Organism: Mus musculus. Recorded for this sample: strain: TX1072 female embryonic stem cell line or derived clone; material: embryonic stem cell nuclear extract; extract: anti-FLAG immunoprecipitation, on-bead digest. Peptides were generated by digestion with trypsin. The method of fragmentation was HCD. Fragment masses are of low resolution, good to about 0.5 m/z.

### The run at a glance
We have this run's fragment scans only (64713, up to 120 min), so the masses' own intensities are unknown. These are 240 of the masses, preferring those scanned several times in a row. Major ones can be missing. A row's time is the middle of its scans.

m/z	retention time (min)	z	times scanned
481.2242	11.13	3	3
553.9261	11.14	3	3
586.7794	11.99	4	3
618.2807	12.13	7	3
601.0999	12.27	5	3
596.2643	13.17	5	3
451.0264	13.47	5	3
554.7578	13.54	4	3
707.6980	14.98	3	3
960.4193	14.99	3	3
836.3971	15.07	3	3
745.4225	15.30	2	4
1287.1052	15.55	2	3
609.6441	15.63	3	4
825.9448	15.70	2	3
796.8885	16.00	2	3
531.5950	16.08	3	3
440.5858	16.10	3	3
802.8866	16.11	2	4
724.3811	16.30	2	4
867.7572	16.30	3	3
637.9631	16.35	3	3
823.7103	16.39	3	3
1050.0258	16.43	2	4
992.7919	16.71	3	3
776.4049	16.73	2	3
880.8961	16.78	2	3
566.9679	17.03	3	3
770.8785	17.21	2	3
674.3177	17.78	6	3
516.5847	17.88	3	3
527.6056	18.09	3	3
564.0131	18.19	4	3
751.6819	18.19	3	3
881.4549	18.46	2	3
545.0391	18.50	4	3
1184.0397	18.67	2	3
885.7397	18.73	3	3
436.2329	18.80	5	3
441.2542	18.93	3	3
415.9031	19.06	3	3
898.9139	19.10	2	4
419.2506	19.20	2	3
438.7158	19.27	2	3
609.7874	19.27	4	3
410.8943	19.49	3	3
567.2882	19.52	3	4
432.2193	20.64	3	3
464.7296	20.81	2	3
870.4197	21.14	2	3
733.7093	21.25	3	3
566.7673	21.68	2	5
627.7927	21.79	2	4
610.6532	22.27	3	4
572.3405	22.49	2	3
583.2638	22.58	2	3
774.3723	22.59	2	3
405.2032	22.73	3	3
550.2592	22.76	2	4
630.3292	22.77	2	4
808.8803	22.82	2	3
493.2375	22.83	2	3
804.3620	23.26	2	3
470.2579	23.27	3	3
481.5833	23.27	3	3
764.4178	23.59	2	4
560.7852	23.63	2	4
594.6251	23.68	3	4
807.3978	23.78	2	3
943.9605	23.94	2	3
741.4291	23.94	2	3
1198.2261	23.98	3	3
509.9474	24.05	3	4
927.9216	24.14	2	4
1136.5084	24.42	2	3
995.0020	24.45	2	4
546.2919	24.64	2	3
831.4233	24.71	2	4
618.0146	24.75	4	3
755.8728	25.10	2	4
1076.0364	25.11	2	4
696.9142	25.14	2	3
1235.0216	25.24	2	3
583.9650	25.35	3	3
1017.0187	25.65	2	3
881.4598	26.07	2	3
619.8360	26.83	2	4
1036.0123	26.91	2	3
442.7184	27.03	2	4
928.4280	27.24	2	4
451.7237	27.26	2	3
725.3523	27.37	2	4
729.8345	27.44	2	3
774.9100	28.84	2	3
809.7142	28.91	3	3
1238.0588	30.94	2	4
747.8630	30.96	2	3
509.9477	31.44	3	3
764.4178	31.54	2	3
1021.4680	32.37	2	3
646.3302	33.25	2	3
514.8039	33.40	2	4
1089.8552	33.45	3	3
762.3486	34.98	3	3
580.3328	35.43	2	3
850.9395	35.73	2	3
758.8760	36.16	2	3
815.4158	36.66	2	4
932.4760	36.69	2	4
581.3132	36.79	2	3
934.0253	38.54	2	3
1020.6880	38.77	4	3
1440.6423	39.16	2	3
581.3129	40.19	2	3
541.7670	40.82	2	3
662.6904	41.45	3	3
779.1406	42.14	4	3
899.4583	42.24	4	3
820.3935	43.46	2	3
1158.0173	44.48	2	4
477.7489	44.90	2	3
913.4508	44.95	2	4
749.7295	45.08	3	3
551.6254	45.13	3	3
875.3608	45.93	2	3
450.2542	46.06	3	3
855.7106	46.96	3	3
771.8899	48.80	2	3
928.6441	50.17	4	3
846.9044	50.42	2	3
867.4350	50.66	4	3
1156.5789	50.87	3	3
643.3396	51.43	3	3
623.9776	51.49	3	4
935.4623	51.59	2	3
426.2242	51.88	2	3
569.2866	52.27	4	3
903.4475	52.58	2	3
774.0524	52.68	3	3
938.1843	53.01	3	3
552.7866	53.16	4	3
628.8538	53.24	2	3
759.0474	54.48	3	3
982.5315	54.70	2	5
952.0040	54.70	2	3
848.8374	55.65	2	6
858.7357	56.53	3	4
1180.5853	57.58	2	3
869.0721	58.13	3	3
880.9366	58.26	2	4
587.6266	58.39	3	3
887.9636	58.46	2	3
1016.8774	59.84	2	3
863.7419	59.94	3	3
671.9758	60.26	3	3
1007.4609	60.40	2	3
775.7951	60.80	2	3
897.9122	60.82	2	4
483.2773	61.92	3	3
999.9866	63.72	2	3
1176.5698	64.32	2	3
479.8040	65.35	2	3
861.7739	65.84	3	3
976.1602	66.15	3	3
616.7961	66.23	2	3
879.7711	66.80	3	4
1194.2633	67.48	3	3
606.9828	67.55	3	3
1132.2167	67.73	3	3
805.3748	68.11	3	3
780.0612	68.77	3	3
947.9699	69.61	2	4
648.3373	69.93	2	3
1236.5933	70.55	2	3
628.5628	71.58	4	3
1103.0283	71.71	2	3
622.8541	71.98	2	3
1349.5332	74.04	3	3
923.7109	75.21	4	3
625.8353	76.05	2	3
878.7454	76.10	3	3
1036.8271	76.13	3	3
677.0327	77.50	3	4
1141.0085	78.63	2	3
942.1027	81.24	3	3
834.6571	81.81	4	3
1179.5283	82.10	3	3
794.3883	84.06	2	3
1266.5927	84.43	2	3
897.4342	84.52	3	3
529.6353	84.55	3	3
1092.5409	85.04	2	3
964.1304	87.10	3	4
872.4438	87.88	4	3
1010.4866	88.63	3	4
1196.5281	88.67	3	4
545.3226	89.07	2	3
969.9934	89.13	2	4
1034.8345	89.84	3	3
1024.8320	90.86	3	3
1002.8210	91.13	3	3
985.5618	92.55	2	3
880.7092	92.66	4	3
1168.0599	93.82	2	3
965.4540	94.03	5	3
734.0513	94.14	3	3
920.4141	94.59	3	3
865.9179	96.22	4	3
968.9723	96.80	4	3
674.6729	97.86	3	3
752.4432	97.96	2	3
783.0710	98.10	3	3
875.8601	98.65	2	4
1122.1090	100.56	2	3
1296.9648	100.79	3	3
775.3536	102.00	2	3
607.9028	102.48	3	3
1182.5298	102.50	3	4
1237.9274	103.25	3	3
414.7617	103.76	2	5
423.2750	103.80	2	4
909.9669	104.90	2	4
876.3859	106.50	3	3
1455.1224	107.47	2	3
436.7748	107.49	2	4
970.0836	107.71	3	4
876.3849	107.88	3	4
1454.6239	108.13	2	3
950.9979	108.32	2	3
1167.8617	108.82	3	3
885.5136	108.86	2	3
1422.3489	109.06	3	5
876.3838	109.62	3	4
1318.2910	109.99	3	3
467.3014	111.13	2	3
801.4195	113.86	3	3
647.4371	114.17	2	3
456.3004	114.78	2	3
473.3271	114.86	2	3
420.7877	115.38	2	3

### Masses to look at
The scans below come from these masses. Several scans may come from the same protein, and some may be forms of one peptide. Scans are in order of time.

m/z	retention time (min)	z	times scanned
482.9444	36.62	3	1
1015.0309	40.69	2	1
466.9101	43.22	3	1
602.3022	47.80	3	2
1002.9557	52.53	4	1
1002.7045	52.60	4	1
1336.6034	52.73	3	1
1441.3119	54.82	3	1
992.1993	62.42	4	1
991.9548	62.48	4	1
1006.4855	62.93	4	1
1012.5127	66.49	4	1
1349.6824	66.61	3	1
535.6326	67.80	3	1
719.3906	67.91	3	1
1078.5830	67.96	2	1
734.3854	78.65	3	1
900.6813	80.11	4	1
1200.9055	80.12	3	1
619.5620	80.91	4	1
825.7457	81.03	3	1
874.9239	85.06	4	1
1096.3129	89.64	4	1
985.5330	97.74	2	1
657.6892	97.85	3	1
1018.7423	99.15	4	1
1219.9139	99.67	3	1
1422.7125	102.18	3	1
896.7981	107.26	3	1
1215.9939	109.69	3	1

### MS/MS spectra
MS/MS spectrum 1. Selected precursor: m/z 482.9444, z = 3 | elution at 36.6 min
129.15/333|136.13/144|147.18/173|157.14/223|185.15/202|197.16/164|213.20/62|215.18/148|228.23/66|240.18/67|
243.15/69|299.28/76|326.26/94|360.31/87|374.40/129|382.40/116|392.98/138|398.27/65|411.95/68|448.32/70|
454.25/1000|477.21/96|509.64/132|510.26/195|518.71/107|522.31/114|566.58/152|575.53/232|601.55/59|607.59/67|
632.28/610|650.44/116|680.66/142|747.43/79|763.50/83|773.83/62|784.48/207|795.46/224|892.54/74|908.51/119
What it could be:
* SPIEKELKEFVK: 0.99
Protein: Midasin (Mdn1, A2ANY6)
Peak labels:
147.18,y1
197.16,y3²⁺
522.31,y4
650.44,y5
763.50,y6
382.40,y6²⁺
892.54,y7
575.53,y9²⁺
632.28,y10²⁺
680.66,y11²⁺
185.15,b2
601.55,b10²⁺
129.15,y1-H2O
228.23,y2-H2O
566.58,y9-H2O²⁺
908.51,b8-NH3
157.14,a2
454.25,y11³⁺ or b8-H2O²⁺
477.21,prec-H2O³⁺

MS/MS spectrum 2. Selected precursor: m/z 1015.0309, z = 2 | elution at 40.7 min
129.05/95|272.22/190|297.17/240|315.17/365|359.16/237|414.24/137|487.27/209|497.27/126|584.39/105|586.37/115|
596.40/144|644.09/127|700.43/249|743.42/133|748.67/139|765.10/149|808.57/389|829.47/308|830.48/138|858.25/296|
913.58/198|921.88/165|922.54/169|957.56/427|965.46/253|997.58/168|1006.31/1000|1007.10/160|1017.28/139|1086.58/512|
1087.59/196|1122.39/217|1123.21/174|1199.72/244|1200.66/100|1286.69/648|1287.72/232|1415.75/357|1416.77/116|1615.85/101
What it could be:
* VSQVSLESLEKENVQSPR: 0.99
Protein: Nestin (Nes, Q6P5H2)
Peak labels:
272.22,y2
359.16,y3
487.27,y4
586.37,y5
700.43,y6
829.47,y7
957.56,y8
1086.58,y9
1199.72,y10
1286.69,y11
644.09,y11²⁺
1415.75,y12
765.10,y13²⁺
1615.85,y14
808.57,y14²⁺
858.25,y15²⁺
921.88,y16²⁺
965.46,y17²⁺
315.17,b3
414.24,b4
743.42,b7
830.48,b8
297.17,b3-H2O
596.40,b6-H2O
1006.31,prec-H2O²⁺
1087.59,y9 iso1
1287.72,y11 iso1
1416.77,y12 iso1

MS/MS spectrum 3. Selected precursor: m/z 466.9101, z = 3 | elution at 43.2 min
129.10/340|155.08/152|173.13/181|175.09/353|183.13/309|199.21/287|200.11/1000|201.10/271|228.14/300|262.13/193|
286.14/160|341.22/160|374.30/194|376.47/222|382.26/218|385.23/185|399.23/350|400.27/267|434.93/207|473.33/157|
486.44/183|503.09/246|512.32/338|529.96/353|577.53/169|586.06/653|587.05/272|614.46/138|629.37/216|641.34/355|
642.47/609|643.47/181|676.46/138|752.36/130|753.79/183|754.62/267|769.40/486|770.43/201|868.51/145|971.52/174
What it could be:
* NLLSCVQEIHSR: 0.99
Protein: Midasin (Mdn1, A2ANY6)
Peak labels:
175.09,y1
262.13,y2
399.23,y3
512.32,y4
641.34,y5
769.40,y6
385.23,y6²⁺
868.51,y7
434.93,y7²⁺
971.52,y8
486.44,y8²⁺
529.96,y9²⁺
586.06,y10²⁺
228.14,b2
341.22,b3
382.26,y3-NH3
752.36,y6-NH3
577.53,y10-H2O²⁺
200.11,a2
770.43,y6 iso1

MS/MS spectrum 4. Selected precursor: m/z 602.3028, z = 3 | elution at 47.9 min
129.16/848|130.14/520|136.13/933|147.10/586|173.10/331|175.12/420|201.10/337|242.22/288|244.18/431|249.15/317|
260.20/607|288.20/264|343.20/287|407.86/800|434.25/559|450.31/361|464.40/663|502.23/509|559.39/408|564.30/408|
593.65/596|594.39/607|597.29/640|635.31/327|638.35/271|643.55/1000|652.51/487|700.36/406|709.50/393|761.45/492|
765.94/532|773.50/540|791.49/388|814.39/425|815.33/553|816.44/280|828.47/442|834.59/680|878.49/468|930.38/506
What it could be:
* HFRDEELSCSVLELK: 0.99
Protein: Serine protease inhibitor A3K (Serpina3k, P07759) (or a close relative)
Peak labels:
147.10,y1
260.20,y2
502.23,y4
791.49,y7
878.49,y8
834.59,y14²⁺
343.20,b5²⁺
814.39,b6
407.86,b6²⁺
464.40,b7²⁺
559.39,b9²⁺
652.51,b11²⁺
773.50,b13²⁺
242.22,y2-H2O

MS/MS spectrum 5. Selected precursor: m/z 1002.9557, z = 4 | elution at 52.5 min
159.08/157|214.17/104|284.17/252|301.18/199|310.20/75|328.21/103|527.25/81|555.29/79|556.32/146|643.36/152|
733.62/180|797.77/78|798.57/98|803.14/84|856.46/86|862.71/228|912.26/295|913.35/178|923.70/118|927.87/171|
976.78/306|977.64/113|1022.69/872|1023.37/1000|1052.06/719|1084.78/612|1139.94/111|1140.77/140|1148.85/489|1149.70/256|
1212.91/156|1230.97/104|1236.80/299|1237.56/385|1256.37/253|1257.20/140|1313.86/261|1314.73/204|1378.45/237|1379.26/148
What it could be:
* WNPETVESPGGVEDSQQCLEVEEGPEREQHQESLR at M+1: 0.75
* other: 0.25
Protein: Nestin (Nes, Q6P5H2), if the peptide is right
Peak labels:
733.62,y12²⁺
797.77,y13²⁺
862.71,y14²⁺
976.78,y16²⁺
1084.78,y18²⁺
1148.85,y19²⁺
1212.91,y20²⁺
1256.37,y21²⁺
1313.86,y22²⁺
1378.45,y23²⁺
1022.69,y27³⁺
1236.80,y33³⁺
301.18,b2
527.25,b4
856.46,b7
284.17,b2-NH3
1023.37,b9-NH3
912.26,y15²⁺ or b17-H2O²⁺
159.08,immonium W

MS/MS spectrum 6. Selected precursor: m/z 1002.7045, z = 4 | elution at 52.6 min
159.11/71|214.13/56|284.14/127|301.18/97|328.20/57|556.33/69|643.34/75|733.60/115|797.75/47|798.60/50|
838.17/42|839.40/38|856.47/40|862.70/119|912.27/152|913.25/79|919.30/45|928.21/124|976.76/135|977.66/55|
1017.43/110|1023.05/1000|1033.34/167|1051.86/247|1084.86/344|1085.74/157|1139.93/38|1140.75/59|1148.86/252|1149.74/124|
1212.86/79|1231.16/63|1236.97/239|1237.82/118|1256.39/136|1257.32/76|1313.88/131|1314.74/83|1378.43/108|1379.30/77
What it could be:
* WNPETVESPGGVEDSQQCLEVEEGPEREQHQESLR: 0.90
Protein: Nestin (Nes, Q6P5H2)
Peak labels:
733.60,y12²⁺
797.75,y13²⁺
862.70,y14²⁺
976.76,y16²⁺
1033.34,y17²⁺
1084.86,y18²⁺
1148.86,y19²⁺
1212.86,y20²⁺
1256.39,y21²⁺
1313.88,y22²⁺
1378.43,y23²⁺
919.30,y23³⁺
1051.86,y28³⁺
1236.97,y33³⁺
301.18,b2
856.47,b7
284.14,b2-NH3
912.27,y15²⁺ or b17-H2O²⁺

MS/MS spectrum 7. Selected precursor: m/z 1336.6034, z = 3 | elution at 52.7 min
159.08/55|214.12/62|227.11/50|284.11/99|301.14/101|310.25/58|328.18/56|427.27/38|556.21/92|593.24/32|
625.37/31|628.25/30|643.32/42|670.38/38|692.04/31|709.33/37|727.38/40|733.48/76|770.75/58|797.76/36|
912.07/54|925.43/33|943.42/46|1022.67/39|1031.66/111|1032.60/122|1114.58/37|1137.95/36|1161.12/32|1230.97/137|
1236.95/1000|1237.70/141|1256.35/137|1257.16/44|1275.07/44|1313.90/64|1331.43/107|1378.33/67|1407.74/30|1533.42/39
The same neutral mass as scan 6, in a different charge state and at about the same time. The peaks in common include scan 6's b2, y12²⁺, y21²⁺, y22²⁺, y23²⁺ and y33³⁺.
What it could be:
* WNPETVESPGGVEDSQQCLEVEEGPEREQHQESLR: 0.90
Protein: Nestin (Nes, Q6P5H2)
Peak labels:
733.48,y12²⁺
1256.35,y21²⁺
1313.90,y22²⁺
1378.33,y23²⁺
1533.42,y27²⁺
1236.95,y33³⁺
301.14,b2
628.25,b5
727.38,b6
943.42,b8
284.11,b2-NH3
709.33,b6-H2O
925.43,b8-H2O
1230.97,y33-H2O³⁺ or y33-NH3³⁺

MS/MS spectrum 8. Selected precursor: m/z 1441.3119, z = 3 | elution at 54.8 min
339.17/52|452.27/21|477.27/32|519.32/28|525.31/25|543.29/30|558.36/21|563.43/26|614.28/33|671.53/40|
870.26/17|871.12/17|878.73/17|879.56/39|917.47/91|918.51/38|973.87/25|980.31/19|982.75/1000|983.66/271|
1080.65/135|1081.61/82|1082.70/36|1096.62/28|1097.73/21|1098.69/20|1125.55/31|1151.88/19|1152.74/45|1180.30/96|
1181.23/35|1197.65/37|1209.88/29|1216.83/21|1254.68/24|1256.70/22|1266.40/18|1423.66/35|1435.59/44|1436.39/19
What it could be:
* SSISSVLKDPDSNPYSLLDNTESDQTADTDASESHHSTNR at M+1: 0.55
* SSISSVLKDPDSNPYSLLDNTESDQ(deam)TADTDASESHHSTNR: 0.15
* SSISSVLKDPDSNPYSLLDN(deam)TESDQTADTDASESHHSTNR: 0.10
* other: 0.20
Protein: RNA-binding protein FXR1 (Fxr1, Q61584), if the peptide is right
Peak labels, taking the likeliest candidate:
477.27,y4
614.28,y5
1125.55,y10
563.43,y10²⁺
671.53,y12²⁺
917.47,b9
543.29,b6-H2O
918.51,b9 iso1

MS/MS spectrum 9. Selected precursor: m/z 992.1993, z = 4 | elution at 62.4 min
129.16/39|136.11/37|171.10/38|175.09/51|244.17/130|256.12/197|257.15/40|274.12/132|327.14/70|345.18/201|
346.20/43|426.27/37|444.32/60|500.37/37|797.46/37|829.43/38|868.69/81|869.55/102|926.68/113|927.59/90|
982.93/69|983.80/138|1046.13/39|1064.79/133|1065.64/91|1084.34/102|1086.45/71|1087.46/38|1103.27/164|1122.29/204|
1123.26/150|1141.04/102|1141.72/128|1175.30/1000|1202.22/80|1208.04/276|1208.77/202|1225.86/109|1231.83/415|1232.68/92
What it could be:
* SSVAVTN(deam)GGVEHDLDQIDYIDSCTTEEEENDVKQPK: 0.35
* SSVAVTNGGVEHDLDQIDYIDSCTTEEEEN(deam)DVKQPK: 0.30
* SSVAVTNGGVEHDLDQIDYIDSCTTEEEENDVKQ(deam)PK: 0.05
* SSVAVTNGGVEHDLDQ(deam)IDYIDSCTTEEEENDVKQPK: 0.05
* other: 0.25
Protein: DISP complex protein LRCH3 (Lrch3, Q8BVU0)
Peak labels, taking the likeliest candidate:
244.17,y2
500.37,y4
1086.45,y9
926.68,y16²⁺
1122.29,y19²⁺
1175.30,y31³⁺
1208.04,y32³⁺
1231.83,y33³⁺
175.09,b2
274.12,b3
345.18,b4
444.32,b5
129.16,y1-H2O
256.12,b3-H2O
327.14,b4-H2O
426.27,b5-H2O
1064.79,y18²⁺ or y27³⁺
136.11,immonium Y
1087.46,y9 iso1

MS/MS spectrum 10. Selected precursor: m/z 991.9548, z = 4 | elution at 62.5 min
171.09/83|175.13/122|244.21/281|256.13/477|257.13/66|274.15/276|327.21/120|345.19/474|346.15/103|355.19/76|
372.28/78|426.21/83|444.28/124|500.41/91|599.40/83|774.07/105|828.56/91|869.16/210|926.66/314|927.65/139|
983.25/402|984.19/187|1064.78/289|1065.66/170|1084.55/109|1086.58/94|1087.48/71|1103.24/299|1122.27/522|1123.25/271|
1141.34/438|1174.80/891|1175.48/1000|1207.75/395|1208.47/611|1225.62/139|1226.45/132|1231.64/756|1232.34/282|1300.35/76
What it could be:
* SSVAVTNGGVEHDLDQIDYIDSCTTEEEENDVKQPK: 0.99
Protein: DISP complex protein LRCH3 (Lrch3, Q8BVU0)
Peak labels:
244.21,y2
372.28,y3
500.41,y4
599.40,y5
828.56,y7
1086.58,y9
774.07,y13²⁺
869.16,y15²⁺
926.66,y16²⁺
1064.78,y18²⁺
1122.27,y19²⁺
1300.35,y22²⁺
1103.24,y29³⁺
1174.80,y31³⁺
1207.75,y32³⁺
1231.64,y33³⁺
175.13,b2
274.15,b3
345.19,b4
444.28,b5
355.19,y3-NH3
256.13,b3-H2O
327.21,b4-H2O
426.21,b5-H2O
1087.48,y9 iso1

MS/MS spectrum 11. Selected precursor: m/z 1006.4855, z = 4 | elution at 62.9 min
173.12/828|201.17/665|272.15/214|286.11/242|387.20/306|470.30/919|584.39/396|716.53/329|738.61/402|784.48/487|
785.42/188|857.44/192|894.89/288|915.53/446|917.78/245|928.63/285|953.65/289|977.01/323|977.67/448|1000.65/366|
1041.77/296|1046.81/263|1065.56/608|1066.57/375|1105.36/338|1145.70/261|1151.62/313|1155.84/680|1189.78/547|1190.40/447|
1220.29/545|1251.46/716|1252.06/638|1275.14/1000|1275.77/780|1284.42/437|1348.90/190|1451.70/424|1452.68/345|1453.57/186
What it could be:
* SLAGQDQEEQKLEQETQQPLRAVEDEQMTVNPPEK: 0.90
Protein: Nestin (Nes, Q6P5H2)
Peak labels:
470.30,y4
584.39,y5
784.48,y7
915.53,y8
928.63,y16²⁺
977.01,y17²⁺
1105.36,y19²⁺
1155.84,y20²⁺
1220.29,y21²⁺
1284.42,y22²⁺
1348.90,y23²⁺
1065.56,y27³⁺
1151.62,y29³⁺
1189.78,y30³⁺
1251.46,y32³⁺
201.17,b2
272.15,b3
857.44,b15²⁺
173.12,a2
1145.70,y29-NH3³⁺ or y29-H2O³⁺
1275.14,y33³⁺ or y22-H2O²⁺
785.42,y7 iso1

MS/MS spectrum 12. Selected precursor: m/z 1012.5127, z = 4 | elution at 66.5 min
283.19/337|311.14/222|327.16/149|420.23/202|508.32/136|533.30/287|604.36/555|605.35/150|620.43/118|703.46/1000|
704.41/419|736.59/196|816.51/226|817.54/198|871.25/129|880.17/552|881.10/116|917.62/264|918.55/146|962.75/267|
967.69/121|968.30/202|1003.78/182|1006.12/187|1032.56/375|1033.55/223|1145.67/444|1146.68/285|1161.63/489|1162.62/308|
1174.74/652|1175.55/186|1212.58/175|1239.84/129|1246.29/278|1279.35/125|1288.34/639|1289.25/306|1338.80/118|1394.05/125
What it could be:
* FYTNPIAKPIPQTPESVGNKNNSSSNVEDTIVALNMR at M+1: 0.75
* other: 0.25
Protein: Nuclear pore complex protein Nup98-Nup96 (Nup98, Q6PFD9), if the peptide is right
Peak labels:
420.23,y3
533.30,y4
604.36,y5
703.46,y6
816.51,y7
917.62,y8
1161.63,y10
1239.84,y23²⁺
1288.34,y24²⁺
1338.80,y25²⁺
1212.58,y34³⁺
1246.29,y35³⁺
311.14,b2
1145.67,b10
736.59,b13²⁺
1279.35,y24-H2O²⁺
283.19,a2
962.75,b27³⁺ or b18-NH3²⁺
1032.56,y9 or b9
1174.74,y33³⁺ or y22²⁺
1394.05,b26²⁺ or y26-H2O²⁺
605.35,y5 iso1
704.41,y6 iso1
1146.68,b10 iso1
1162.62,y10 iso1

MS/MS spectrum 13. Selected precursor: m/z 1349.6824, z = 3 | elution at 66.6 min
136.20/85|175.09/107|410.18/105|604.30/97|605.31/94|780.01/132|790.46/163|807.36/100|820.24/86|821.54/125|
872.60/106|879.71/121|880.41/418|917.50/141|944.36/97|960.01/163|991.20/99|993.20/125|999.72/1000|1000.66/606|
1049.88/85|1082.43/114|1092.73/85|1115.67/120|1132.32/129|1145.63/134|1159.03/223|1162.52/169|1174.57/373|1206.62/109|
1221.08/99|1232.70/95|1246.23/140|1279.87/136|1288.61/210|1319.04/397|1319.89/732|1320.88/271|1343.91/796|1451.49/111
What it could be:
* FYTNPIAKPIPQTPESVGNKNNSSSNVEDTIVALNMR at M+1: 0.20
* FYTNPIAKPIPQTPESVGNKNN(deam)SSSNVEDTIVALNMR: 0.10
* FYTNPIAKPIPQTPESVGN(deam)KNNSSSNVEDTIVALNMR: 0.10
* FYTNPIAKPIPQTPESVGNKN(deam)NSSSNVEDTIVALNMR: 0.10
* other: 0.50
Protein: Nuclear pore complex protein Nup98-Nup96 (Nup98, Q6PFD9), if the peptide is right
Peak labels, taking the likeliest candidate:
175.09,y1
604.30,y5
917.50,y8
1082.43,y20²⁺
1288.61,y24²⁺
1451.49,y27²⁺
1174.57,y33³⁺
1246.23,y35³⁺
807.36,b7
1145.63,b10
790.46,b7-NH3
999.72,y28-H2O³⁺ or b28-H2O³⁺
136.20,immonium Y

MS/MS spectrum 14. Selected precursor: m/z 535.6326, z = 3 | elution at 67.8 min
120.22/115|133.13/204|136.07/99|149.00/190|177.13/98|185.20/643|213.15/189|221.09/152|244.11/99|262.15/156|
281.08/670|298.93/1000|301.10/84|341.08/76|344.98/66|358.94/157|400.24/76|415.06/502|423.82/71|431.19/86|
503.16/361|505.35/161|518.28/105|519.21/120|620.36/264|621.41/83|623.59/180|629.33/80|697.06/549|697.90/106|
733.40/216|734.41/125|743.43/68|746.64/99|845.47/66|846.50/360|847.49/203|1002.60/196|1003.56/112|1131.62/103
What it could be:
* LVFNEGVLIDAMRK: 0.99
Protein: Midasin (Mdn1, A2ANY6)
Peak labels:
505.35,y4
620.36,y5
733.40,y6
846.50,y7
423.82,y7²⁺
1002.60,y9
1131.62,y10
623.59,y11²⁺
697.06,y12²⁺
746.64,y13²⁺
213.15,b2
185.20,a2
120.22,immonium F
621.41,y5 iso1
734.41,y6 iso1
847.49,y7 iso1
1003.56,y9 iso1

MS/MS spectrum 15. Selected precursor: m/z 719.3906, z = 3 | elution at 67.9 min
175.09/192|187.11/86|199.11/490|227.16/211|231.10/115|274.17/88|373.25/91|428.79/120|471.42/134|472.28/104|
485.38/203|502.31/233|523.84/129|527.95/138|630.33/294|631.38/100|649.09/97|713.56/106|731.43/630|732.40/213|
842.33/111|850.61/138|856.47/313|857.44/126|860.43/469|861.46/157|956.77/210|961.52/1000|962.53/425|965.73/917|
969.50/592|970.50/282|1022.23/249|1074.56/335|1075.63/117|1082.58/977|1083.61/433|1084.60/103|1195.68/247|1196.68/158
What it could be:
* LLDDNRELLITETQEVVR: 0.99
Protein: Midasin (Mdn1, A2ANY6)
Peak labels:
175.09,y1
274.17,y2
373.25,y3
187.11,y3²⁺
502.31,y4
630.33,y5
731.43,y6
860.43,y7
961.52,y8
1074.56,y9
850.61,y14²⁺
965.73,y16²⁺
1022.23,y17²⁺
227.16,b2
856.47,b7
428.79,b7²⁺
969.50,b8
485.38,b8²⁺
1082.58,b9
1195.68,b10
649.09,b11²⁺
199.11,a2
631.38,y5 iso1
732.40,y6 iso1
857.44,b7 iso1
861.46,y7 iso1
962.53,y8 iso1
970.50,b8 iso1
1075.63,y9 iso1
1083.61,b9 iso1
1196.68,b10 iso1

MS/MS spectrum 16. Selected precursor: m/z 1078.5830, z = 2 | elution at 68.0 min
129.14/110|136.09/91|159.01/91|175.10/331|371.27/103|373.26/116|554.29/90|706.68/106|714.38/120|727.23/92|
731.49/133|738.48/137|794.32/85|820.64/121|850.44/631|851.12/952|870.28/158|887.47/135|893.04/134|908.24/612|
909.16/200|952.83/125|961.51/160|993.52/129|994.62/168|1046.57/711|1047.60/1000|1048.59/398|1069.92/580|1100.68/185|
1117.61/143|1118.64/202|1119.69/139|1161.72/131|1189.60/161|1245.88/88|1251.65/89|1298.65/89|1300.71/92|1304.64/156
Same neutral mass as scan 15, in a different charge state and at about the same time. Recurring here: scan 15's y1, y3, y6, y8 and y14²⁺.
What it could be:
* LLDDNRELLITETQEVVR: 0.90
Protein: Midasin (Mdn1, A2ANY6)
Peak labels:
175.10,y1
373.26,y3
731.49,y6
961.51,y8
1300.71,y11
850.44,y14²⁺
908.24,y15²⁺
727.23,b6
714.38,y6-NH3
554.29,b5-NH3
1069.92,prec-H2O²⁺

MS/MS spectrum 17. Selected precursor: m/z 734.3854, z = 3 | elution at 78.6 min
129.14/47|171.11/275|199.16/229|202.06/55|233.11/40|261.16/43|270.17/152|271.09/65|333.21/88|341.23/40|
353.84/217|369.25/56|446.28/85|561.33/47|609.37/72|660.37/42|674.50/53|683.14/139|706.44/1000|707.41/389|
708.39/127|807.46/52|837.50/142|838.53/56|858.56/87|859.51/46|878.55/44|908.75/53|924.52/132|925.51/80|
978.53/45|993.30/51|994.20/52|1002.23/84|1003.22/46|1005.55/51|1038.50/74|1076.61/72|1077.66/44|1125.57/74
What it could be:
* VVAVFKDVFASNSMPYIGTR: 0.99
Protein: Midasin (Mdn1, A2ANY6)
Peak labels:
333.21,y3
446.28,y4
609.37,y5
706.44,y6
353.84,y6²⁺
837.50,y7
924.52,y8
1038.50,y9
1125.57,y10
1002.23,y18²⁺
199.16,b2
270.17,b3
369.25,b4
858.56,b8
1005.55,b9
1076.61,b10
683.14,b13²⁺
878.55,b16²⁺
171.11,a2
341.23,a4
707.41,y6 iso1
838.53,y7 iso1
859.51,b8 iso1
925.51,y8 iso1
1077.66,b10 iso1

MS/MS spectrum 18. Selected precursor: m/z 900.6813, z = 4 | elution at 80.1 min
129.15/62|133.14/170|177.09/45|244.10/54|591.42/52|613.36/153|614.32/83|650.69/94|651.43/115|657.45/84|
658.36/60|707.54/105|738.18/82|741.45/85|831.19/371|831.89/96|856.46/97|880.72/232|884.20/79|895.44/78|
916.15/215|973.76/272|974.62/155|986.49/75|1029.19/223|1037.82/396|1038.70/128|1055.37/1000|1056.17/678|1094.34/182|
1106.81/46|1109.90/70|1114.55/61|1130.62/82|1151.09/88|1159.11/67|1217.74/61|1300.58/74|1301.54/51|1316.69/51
What it could be:
* GQGGEEKAVEEGELLQDAVGEAWSLGSSEPKEQR: 0.90
Protein: Nestin (Nes, Q6P5H2)
Peak labels:
657.45,y5
1130.62,y10
1217.74,y11
738.18,y13²⁺
831.19,y15²⁺
880.72,y16²⁺
916.15,y17²⁺
973.76,y18²⁺
1037.82,y19²⁺
1094.34,y20²⁺
856.46,b9
1114.55,b11
1300.58,b13
650.69,b13²⁺
707.54,b14²⁺
1301.54,b13 iso1

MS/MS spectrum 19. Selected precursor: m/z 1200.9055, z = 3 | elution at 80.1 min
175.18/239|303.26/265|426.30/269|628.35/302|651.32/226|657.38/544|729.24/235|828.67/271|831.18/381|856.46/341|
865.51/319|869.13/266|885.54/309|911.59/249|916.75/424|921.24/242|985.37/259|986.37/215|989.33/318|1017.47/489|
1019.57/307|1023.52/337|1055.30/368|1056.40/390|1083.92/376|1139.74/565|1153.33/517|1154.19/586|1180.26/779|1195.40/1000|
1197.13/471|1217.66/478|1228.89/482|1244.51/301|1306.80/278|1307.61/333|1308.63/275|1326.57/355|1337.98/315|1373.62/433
What it could be:
* GQGGEEKAVEEGELLQ(deam)DAVGEAWSLGSSEPKEQR: 0.45
* GQGGEEKAVEEGELLQDAVGEAWSLGSSEPKEQR at M+1: 0.10
* GQ(deam)GGEEKAVEEGELLQDAVGEAWSLGSSEPKEQR: 0.05
* other: 0.40
Protein: Nestin (Nes, Q6P5H2), if the peptide is right
Peak labels, taking the likeliest candidate:
175.18,y1
303.26,y2
657.38,y5
1017.47,y9
1217.66,y11
831.18,y15²⁺
1244.51,y23²⁺
1373.62,y25²⁺
856.46,b9
985.37,b10
828.67,b16²⁺
921.24,b18²⁺
729.24,a8 or y13-H2O²⁺

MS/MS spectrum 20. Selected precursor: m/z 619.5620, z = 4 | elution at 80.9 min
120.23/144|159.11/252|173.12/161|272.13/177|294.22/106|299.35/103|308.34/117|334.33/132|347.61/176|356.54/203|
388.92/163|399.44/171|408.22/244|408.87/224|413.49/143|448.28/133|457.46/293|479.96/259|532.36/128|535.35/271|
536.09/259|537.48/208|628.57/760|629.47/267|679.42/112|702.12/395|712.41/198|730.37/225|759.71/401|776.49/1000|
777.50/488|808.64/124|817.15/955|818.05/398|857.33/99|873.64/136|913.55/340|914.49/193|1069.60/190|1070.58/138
What it could be:
* HKEFTSIDDFWGVHPFFIPR: 0.99
Protein: Midasin (Mdn1, A2ANY6)
Peak labels:
272.13,y2
532.36,y4
679.42,y5
776.49,y6
388.92,y6²⁺
913.55,y7
457.46,y7²⁺
1069.60,y9
535.35,y9²⁺
628.57,y10²⁺
702.12,y11²⁺
759.71,y12²⁺
817.15,y13²⁺
873.64,y14²⁺
730.37,b6
479.96,b8²⁺
537.48,b9²⁺
712.41,b6-H2O
120.23,immonium F
159.11,immonium W
777.50,y6 iso1
914.49,y7 iso1
1070.58,y9 iso1

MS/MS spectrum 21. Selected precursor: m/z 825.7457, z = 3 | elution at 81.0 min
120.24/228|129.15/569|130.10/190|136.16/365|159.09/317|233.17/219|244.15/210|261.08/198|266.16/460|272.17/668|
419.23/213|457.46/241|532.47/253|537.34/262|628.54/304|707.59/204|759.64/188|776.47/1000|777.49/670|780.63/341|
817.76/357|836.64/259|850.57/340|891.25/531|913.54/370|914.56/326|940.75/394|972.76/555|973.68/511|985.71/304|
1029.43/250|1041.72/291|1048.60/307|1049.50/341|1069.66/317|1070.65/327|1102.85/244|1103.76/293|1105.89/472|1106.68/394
Same neutral mass as scan 20, in a different charge state and at about the same time. Recurring here: that scan's y2, y4, y6, y7, y7²⁺, y9, y10²⁺ and y12²⁺.
What it could be:
* HKEFTSIDDFWGVHPFFIPR: 0.90
Protein: Midasin (Mdn1, A2ANY6)
Peak labels:
272.17,y2
532.47,y4
776.47,y6
913.54,y7
457.46,y7²⁺
1069.66,y9
628.54,y10²⁺
419.23,y10³⁺
759.64,y12²⁺
1105.89,y18²⁺
266.16,b2
537.34,b9²⁺
850.57,b14²⁺
972.76,b16²⁺
1102.85,b18²⁺
120.24,immonium F
159.09,immonium W

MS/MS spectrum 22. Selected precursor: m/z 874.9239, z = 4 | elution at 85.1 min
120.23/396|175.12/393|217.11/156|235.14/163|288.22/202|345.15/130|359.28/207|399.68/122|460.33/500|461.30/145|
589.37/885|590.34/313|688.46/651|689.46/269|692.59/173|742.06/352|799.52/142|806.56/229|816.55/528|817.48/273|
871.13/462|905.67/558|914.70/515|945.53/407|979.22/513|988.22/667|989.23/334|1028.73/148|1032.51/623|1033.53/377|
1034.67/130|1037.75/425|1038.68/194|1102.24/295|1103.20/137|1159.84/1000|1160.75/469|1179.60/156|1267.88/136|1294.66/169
What it could be:
* LFVAHKQEGNQMVEESFVEDFSEQVETAIR: 0.99
Protein: Midasin (Mdn1, A2ANY6)
Peak labels:
175.12,y1
288.22,y2
359.28,y3
460.33,y4
589.37,y5
688.46,y6
816.55,y7
945.53,y8
1032.51,y9
1179.60,y10
1294.66,y11
692.59,b12²⁺
742.06,b13²⁺
871.13,b15²⁺
914.70,b16²⁺
988.22,b17²⁺
1037.75,b18²⁺
1102.24,b19²⁺
1159.84,b20²⁺
799.52,y7-NH3
905.67,b16-H2O²⁺
979.22,b17-H2O²⁺
1028.73,b18-H2O²⁺
1267.88,b22-H2O²⁺
806.56,b14²⁺ or b7-H2O
120.23,immonium F
461.30,y4 iso1
590.34,y5 iso1
689.46,y6 iso1
817.48,y7 iso1
1033.53,y9 iso1

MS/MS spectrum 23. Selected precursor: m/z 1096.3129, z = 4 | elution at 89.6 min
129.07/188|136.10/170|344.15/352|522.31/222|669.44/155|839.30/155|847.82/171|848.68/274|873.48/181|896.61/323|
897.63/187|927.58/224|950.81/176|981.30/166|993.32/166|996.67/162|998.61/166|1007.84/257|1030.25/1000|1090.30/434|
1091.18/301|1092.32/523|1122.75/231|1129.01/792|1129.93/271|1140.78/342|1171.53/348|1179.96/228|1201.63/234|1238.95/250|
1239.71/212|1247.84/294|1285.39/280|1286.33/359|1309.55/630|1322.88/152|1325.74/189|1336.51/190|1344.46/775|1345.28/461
What it could be:
* IDDIADGAVKPPPNKYPIFFFGTHETAFLGPKDLFPYDK at M+1: 0.90
Protein: Hepatoma-derived growth factor-related protein 2 (Hdgfl2, Q3UMU9)
Peak labels:
522.31,y4
669.44,y5
1122.75,y9
1092.32,y19²⁺
1344.46,y23²⁺
1129.01,y29³⁺
1171.53,y30³⁺
1285.39,y34³⁺
344.15,b3
998.61,b10
129.07,y1-H2O
896.61,b17²⁺ or y23³⁺
136.10,immonium Y

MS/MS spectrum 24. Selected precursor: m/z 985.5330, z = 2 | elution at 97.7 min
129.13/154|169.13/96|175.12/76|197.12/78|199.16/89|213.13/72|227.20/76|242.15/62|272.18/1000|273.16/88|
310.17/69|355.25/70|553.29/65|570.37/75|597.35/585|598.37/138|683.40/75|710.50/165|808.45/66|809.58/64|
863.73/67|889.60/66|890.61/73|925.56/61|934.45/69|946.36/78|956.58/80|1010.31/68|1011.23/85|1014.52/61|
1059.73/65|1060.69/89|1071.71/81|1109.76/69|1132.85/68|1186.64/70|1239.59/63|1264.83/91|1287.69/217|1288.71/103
What it could be:
* ILQTNITDDFVIPLDPR: 0.99
Protein: Midasin (Mdn1, A2ANY6)
Peak labels:
175.12,y1
272.18,y2
597.35,y5
710.50,y6
956.58,y8
1071.71,y9
1186.64,y10
1287.69,y11
808.45,y14²⁺
227.20,b2
355.25,b3
570.37,b5
683.40,b6
1014.52,b9
553.29,b5-NH3
199.16,a2
598.37,y5 iso1
1288.71,y11 iso1

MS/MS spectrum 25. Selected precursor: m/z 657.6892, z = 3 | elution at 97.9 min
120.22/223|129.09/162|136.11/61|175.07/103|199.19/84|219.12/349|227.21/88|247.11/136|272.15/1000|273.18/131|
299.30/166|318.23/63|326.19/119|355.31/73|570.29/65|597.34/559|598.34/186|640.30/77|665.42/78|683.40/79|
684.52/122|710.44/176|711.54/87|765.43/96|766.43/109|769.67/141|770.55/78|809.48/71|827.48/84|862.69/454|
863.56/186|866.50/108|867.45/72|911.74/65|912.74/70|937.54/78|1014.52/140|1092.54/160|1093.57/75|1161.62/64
What it could be:
* ILQTNITDDFVIPLDPR at M+1: 0.90
Protein: Midasin (Mdn1, A2ANY6)
Peak labels:
175.07,y1
272.15,y2
597.34,y5
299.30,y5²⁺
710.44,y6
809.48,y7
227.21,b2
355.31,b3
570.29,b5
683.40,b6
1014.52,b9
1161.62,b10
665.42,b6-H2O
766.43,b7-H2O
199.19,a2
120.22,immonium F
598.34,y5 iso1
711.54,y6 iso1

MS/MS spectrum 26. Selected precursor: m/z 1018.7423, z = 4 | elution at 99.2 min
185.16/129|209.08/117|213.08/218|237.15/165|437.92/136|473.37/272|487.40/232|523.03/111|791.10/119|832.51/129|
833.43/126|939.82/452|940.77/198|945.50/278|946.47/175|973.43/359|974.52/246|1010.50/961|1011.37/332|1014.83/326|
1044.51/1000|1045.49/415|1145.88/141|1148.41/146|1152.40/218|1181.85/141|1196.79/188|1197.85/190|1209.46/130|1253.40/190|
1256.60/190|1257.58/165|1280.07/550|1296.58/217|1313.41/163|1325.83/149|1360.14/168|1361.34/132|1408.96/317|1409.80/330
What it could be:
* VSDGREEEAAPDPTLLCQSSM(ox)QAVMLIHQQLCLS(-h2o)FAR: 0.20
* VSDGREEEAAPDPTLLCQS(-h2o)SMQAVM(ox)LIHQQLCLSFAR: 0.05
* other: 0.75
Protein: Midasin (Mdn1, A2ANY6), if the peptide is right
Peak labels, taking the likeliest candidate:
1196.79,y21²⁺
1253.40,y22²⁺
1360.14,y24²⁺
1408.96,y25²⁺
939.82,y25³⁺
1010.50,y27³⁺
973.43,b9
487.40,b9²⁺
1044.51,b10
523.03,b10²⁺
1256.60,b12
945.50,a9
974.52,b9 iso1
1045.49,b10 iso1
1257.58,b12 iso1

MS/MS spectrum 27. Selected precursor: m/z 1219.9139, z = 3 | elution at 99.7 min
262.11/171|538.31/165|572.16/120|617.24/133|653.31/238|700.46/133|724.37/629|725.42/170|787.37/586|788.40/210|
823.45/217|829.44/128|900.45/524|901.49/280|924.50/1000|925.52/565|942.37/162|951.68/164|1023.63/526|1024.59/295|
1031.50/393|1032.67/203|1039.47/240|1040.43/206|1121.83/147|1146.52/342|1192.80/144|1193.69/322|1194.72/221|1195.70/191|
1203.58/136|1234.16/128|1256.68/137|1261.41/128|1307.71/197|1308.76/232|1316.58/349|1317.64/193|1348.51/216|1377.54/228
What it could be:
* RTDEDAVLMDGLTESDTASVNENGLVTVADYISR at M+1: 0.80
* RTDEDAVLMDGLTESDTASVNEN(deam)GLVTVADYISR: 0.05
Protein: a variant or close relative of RNA-binding protein FXR1 (Fxr1, Q61584)
Peak labels, taking the likeliest candidate:
262.11,y2
538.31,y4
653.31,y5
724.37,y6
823.45,y7
924.50,y8
1023.63,y9
1193.69,y11
1307.71,y12
617.24,b5
787.37,b7
900.45,b8
1031.50,b9
1146.52,b10
1203.58,b11
1316.58,b12
1261.41,b24²⁺
1308.76,b25-H2O²⁺
725.42,y6 iso1
788.40,b7 iso1
901.49,b8 iso1
1024.59,y9 iso1
1032.67,b9 iso1
1194.72,y11 iso1

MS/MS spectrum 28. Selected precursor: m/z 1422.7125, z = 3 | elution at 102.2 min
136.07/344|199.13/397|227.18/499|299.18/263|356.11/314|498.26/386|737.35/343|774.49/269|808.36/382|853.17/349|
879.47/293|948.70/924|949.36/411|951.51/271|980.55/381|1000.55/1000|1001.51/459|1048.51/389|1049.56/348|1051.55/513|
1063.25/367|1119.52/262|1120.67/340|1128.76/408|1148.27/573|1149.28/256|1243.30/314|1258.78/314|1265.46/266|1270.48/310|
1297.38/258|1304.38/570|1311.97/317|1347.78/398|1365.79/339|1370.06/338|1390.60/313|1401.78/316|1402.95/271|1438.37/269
What it could be:
* LLEPCSPIPILTDAHELQPQAEGIQEAGWQPEAGTEALGR at M+1: 0.90
Protein: Nestin (Nes, Q6P5H2)
Peak labels:
774.49,y8
1000.55,y10
1128.76,y11
1148.27,y22²⁺
1401.78,y26²⁺
1304.38,y37³⁺
227.18,b2
356.11,b3
1347.78,b25²⁺
199.13,a2
1001.51,y10 iso1

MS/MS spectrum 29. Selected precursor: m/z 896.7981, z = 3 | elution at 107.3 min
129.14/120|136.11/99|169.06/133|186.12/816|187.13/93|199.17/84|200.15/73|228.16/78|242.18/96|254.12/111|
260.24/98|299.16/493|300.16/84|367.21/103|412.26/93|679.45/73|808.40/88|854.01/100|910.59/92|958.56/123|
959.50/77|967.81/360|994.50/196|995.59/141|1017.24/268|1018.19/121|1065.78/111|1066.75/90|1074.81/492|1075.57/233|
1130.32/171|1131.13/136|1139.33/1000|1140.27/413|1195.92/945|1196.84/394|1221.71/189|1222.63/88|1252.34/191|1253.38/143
What it could be:
* ANILEDVNLDELKNLVSTQCSELK: 0.99
Protein: Midasin (Mdn1, A2ANY6)
Peak labels:
260.24,y2
808.40,y7
994.50,y9
1221.71,y11
854.01,y15²⁺
910.59,y16²⁺
967.81,y17²⁺
1017.24,y18²⁺
1074.81,y19²⁺
1139.33,y20²⁺
1195.92,y21²⁺
1252.34,y22²⁺
186.12,b2
299.16,b3
412.26,b4
129.14,y1-H2O
242.18,y2-H2O
958.56,y17-H2O²⁺
1065.78,y19-H2O²⁺
1130.32,y20-H2O²⁺
169.06,b2-NH3
995.59,y9 iso1
1222.63,y11 iso1

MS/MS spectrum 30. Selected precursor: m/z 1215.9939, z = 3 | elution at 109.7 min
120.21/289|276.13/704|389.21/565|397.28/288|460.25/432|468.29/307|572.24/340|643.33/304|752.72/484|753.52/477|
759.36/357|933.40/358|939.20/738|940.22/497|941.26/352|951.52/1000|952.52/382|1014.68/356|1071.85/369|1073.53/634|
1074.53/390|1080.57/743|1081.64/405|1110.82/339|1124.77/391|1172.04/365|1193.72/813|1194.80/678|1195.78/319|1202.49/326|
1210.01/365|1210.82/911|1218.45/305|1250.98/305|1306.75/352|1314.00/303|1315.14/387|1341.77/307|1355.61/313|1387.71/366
What it could be:
* FQLAVEALEQEKQGLQSQIAQILEGGQQLAHLK: 0.90
Protein: Nestin (Nes, Q6P5H2)
Peak labels:
397.28,y3
468.29,y4
951.52,y9
1080.57,y10
1193.72,y11
1306.75,y12
1387.71,y25²⁺
276.13,b2
389.21,b3
460.25,b4
759.36,b7
1014.68,b18²⁺
1210.01,prec-H2O³⁺
120.21,immonium F
952.52,y9 iso1
1081.64,y10 iso1

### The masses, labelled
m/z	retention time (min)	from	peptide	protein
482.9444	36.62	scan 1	SPIEKELKEFVK	Mdn1
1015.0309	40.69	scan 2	VSQVSLESLEKENVQSPR	Nes
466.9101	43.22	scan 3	NLLSCVQEIHSR	Mdn1
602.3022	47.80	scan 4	HFRDEELSCSVLELK	Serpina3k (or a close relative)
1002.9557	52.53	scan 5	WNPETVESPGGVEDSQQCLEVEEGPEREQHQESLR at M+1 (uncertain)	Nes, if the peptide is right
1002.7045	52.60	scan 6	WNPETVESPGGVEDSQQCLEVEEGPEREQHQESLR	Nes
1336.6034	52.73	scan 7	WNPETVESPGGVEDSQQCLEVEEGPEREQHQESLR	Nes
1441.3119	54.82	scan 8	SSISSVLKDPDSNPYSLLDNTESDQTADTDASESHHSTNR at M+1 (uncertain)	Fxr1, if the peptide is right
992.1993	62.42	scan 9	SSVAVTN(deam)GGVEHDLDQIDYIDSCTTEEEENDVKQPK (site uncertain)	Lrch3
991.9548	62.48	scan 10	SSVAVTNGGVEHDLDQIDYIDSCTTEEEENDVKQPK	Lrch3
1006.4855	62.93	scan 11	SLAGQDQEEQKLEQETQQPLRAVEDEQMTVNPPEK	Nes
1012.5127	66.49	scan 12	FYTNPIAKPIPQTPESVGNKNNSSSNVEDTIVALNMR at M+1 (uncertain)	Nup98, if the peptide is right
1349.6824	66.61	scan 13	FYTNPIAKPIPQTPESVGNKNNSSSNVEDTIVALNMR at M+1 (only a guess)	Nup98, if the peptide is right
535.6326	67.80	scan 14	LVFNEGVLIDAMRK	Mdn1
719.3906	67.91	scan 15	LLDDNRELLITETQEVVR	Mdn1
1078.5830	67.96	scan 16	LLDDNRELLITETQEVVR	Mdn1
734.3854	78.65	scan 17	VVAVFKDVFASNSMPYIGTR	Mdn1
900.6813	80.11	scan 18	GQGGEEKAVEEGELLQDAVGEAWSLGSSEPKEQR	Nes
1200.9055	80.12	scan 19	GQGGEEKAVEEGELLQ(deam)DAVGEAWSLGSSEPKEQR (only a guess)	Nes, if the peptide is right
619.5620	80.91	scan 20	HKEFTSIDDFWGVHPFFIPR	Mdn1
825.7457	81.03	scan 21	HKEFTSIDDFWGVHPFFIPR	Mdn1
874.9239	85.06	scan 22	LFVAHKQEGNQMVEESFVEDFSEQVETAIR	Mdn1
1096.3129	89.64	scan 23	IDDIADGAVKPPPNKYPIFFFGTHETAFLGPKDLFPYDK at M+1	Hdgfl2
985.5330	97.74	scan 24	ILQTNITDDFVIPLDPR	Mdn1
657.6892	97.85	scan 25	ILQTNITDDFVIPLDPR at M+1	Mdn1
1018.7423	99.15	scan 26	VSDGREEEAAPDPTLLCQSSM(ox)QAVMLIHQQLCLS(-h2o)FAR (only a guess)	Mdn1, if the peptide is right
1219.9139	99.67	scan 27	RTDEDAVLMDGLTESDTASVNENGLVTVADYISR at M+1 (modification uncertain)	a variant or close relative of Fxr1
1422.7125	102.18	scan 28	LLEPCSPIPILTDAHELQPQAEGIQEAGWQPEAGTEALGR at M+1	Nes
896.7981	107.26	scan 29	ANILEDVNLDELKNLVSTQCSELK	Mdn1
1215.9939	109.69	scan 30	FQLAVEALEQEKQGLQSQIAQILEGGQQLAHLK	Nes

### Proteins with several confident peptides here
- Scans 1, 3, 14, 15, 16, 17, 20, 21, 22, 24, 25 and 29: 9 peptides of Midasin (Mdn1, A2ANY6). These scans cover residues 1127-1140, 1163-1180, 1689-1708, 1985-2004, 2577-2593, 2866-2889, 3927-3938, 4246-4257 and 4474-4503 of its 5589 residues. Scan 26 may belong here too.
- Scans 2, 6, 7, 11, 18, 28 and 30: 6 peptides of Nestin (Nes, Q6P5H2). These scans cover residues 261-293, 879-896, 1032-1066, 1181-1215, 1264-1297 and 1476-1515 of its 1864 residues. Scans 5 and 19 may belong here too.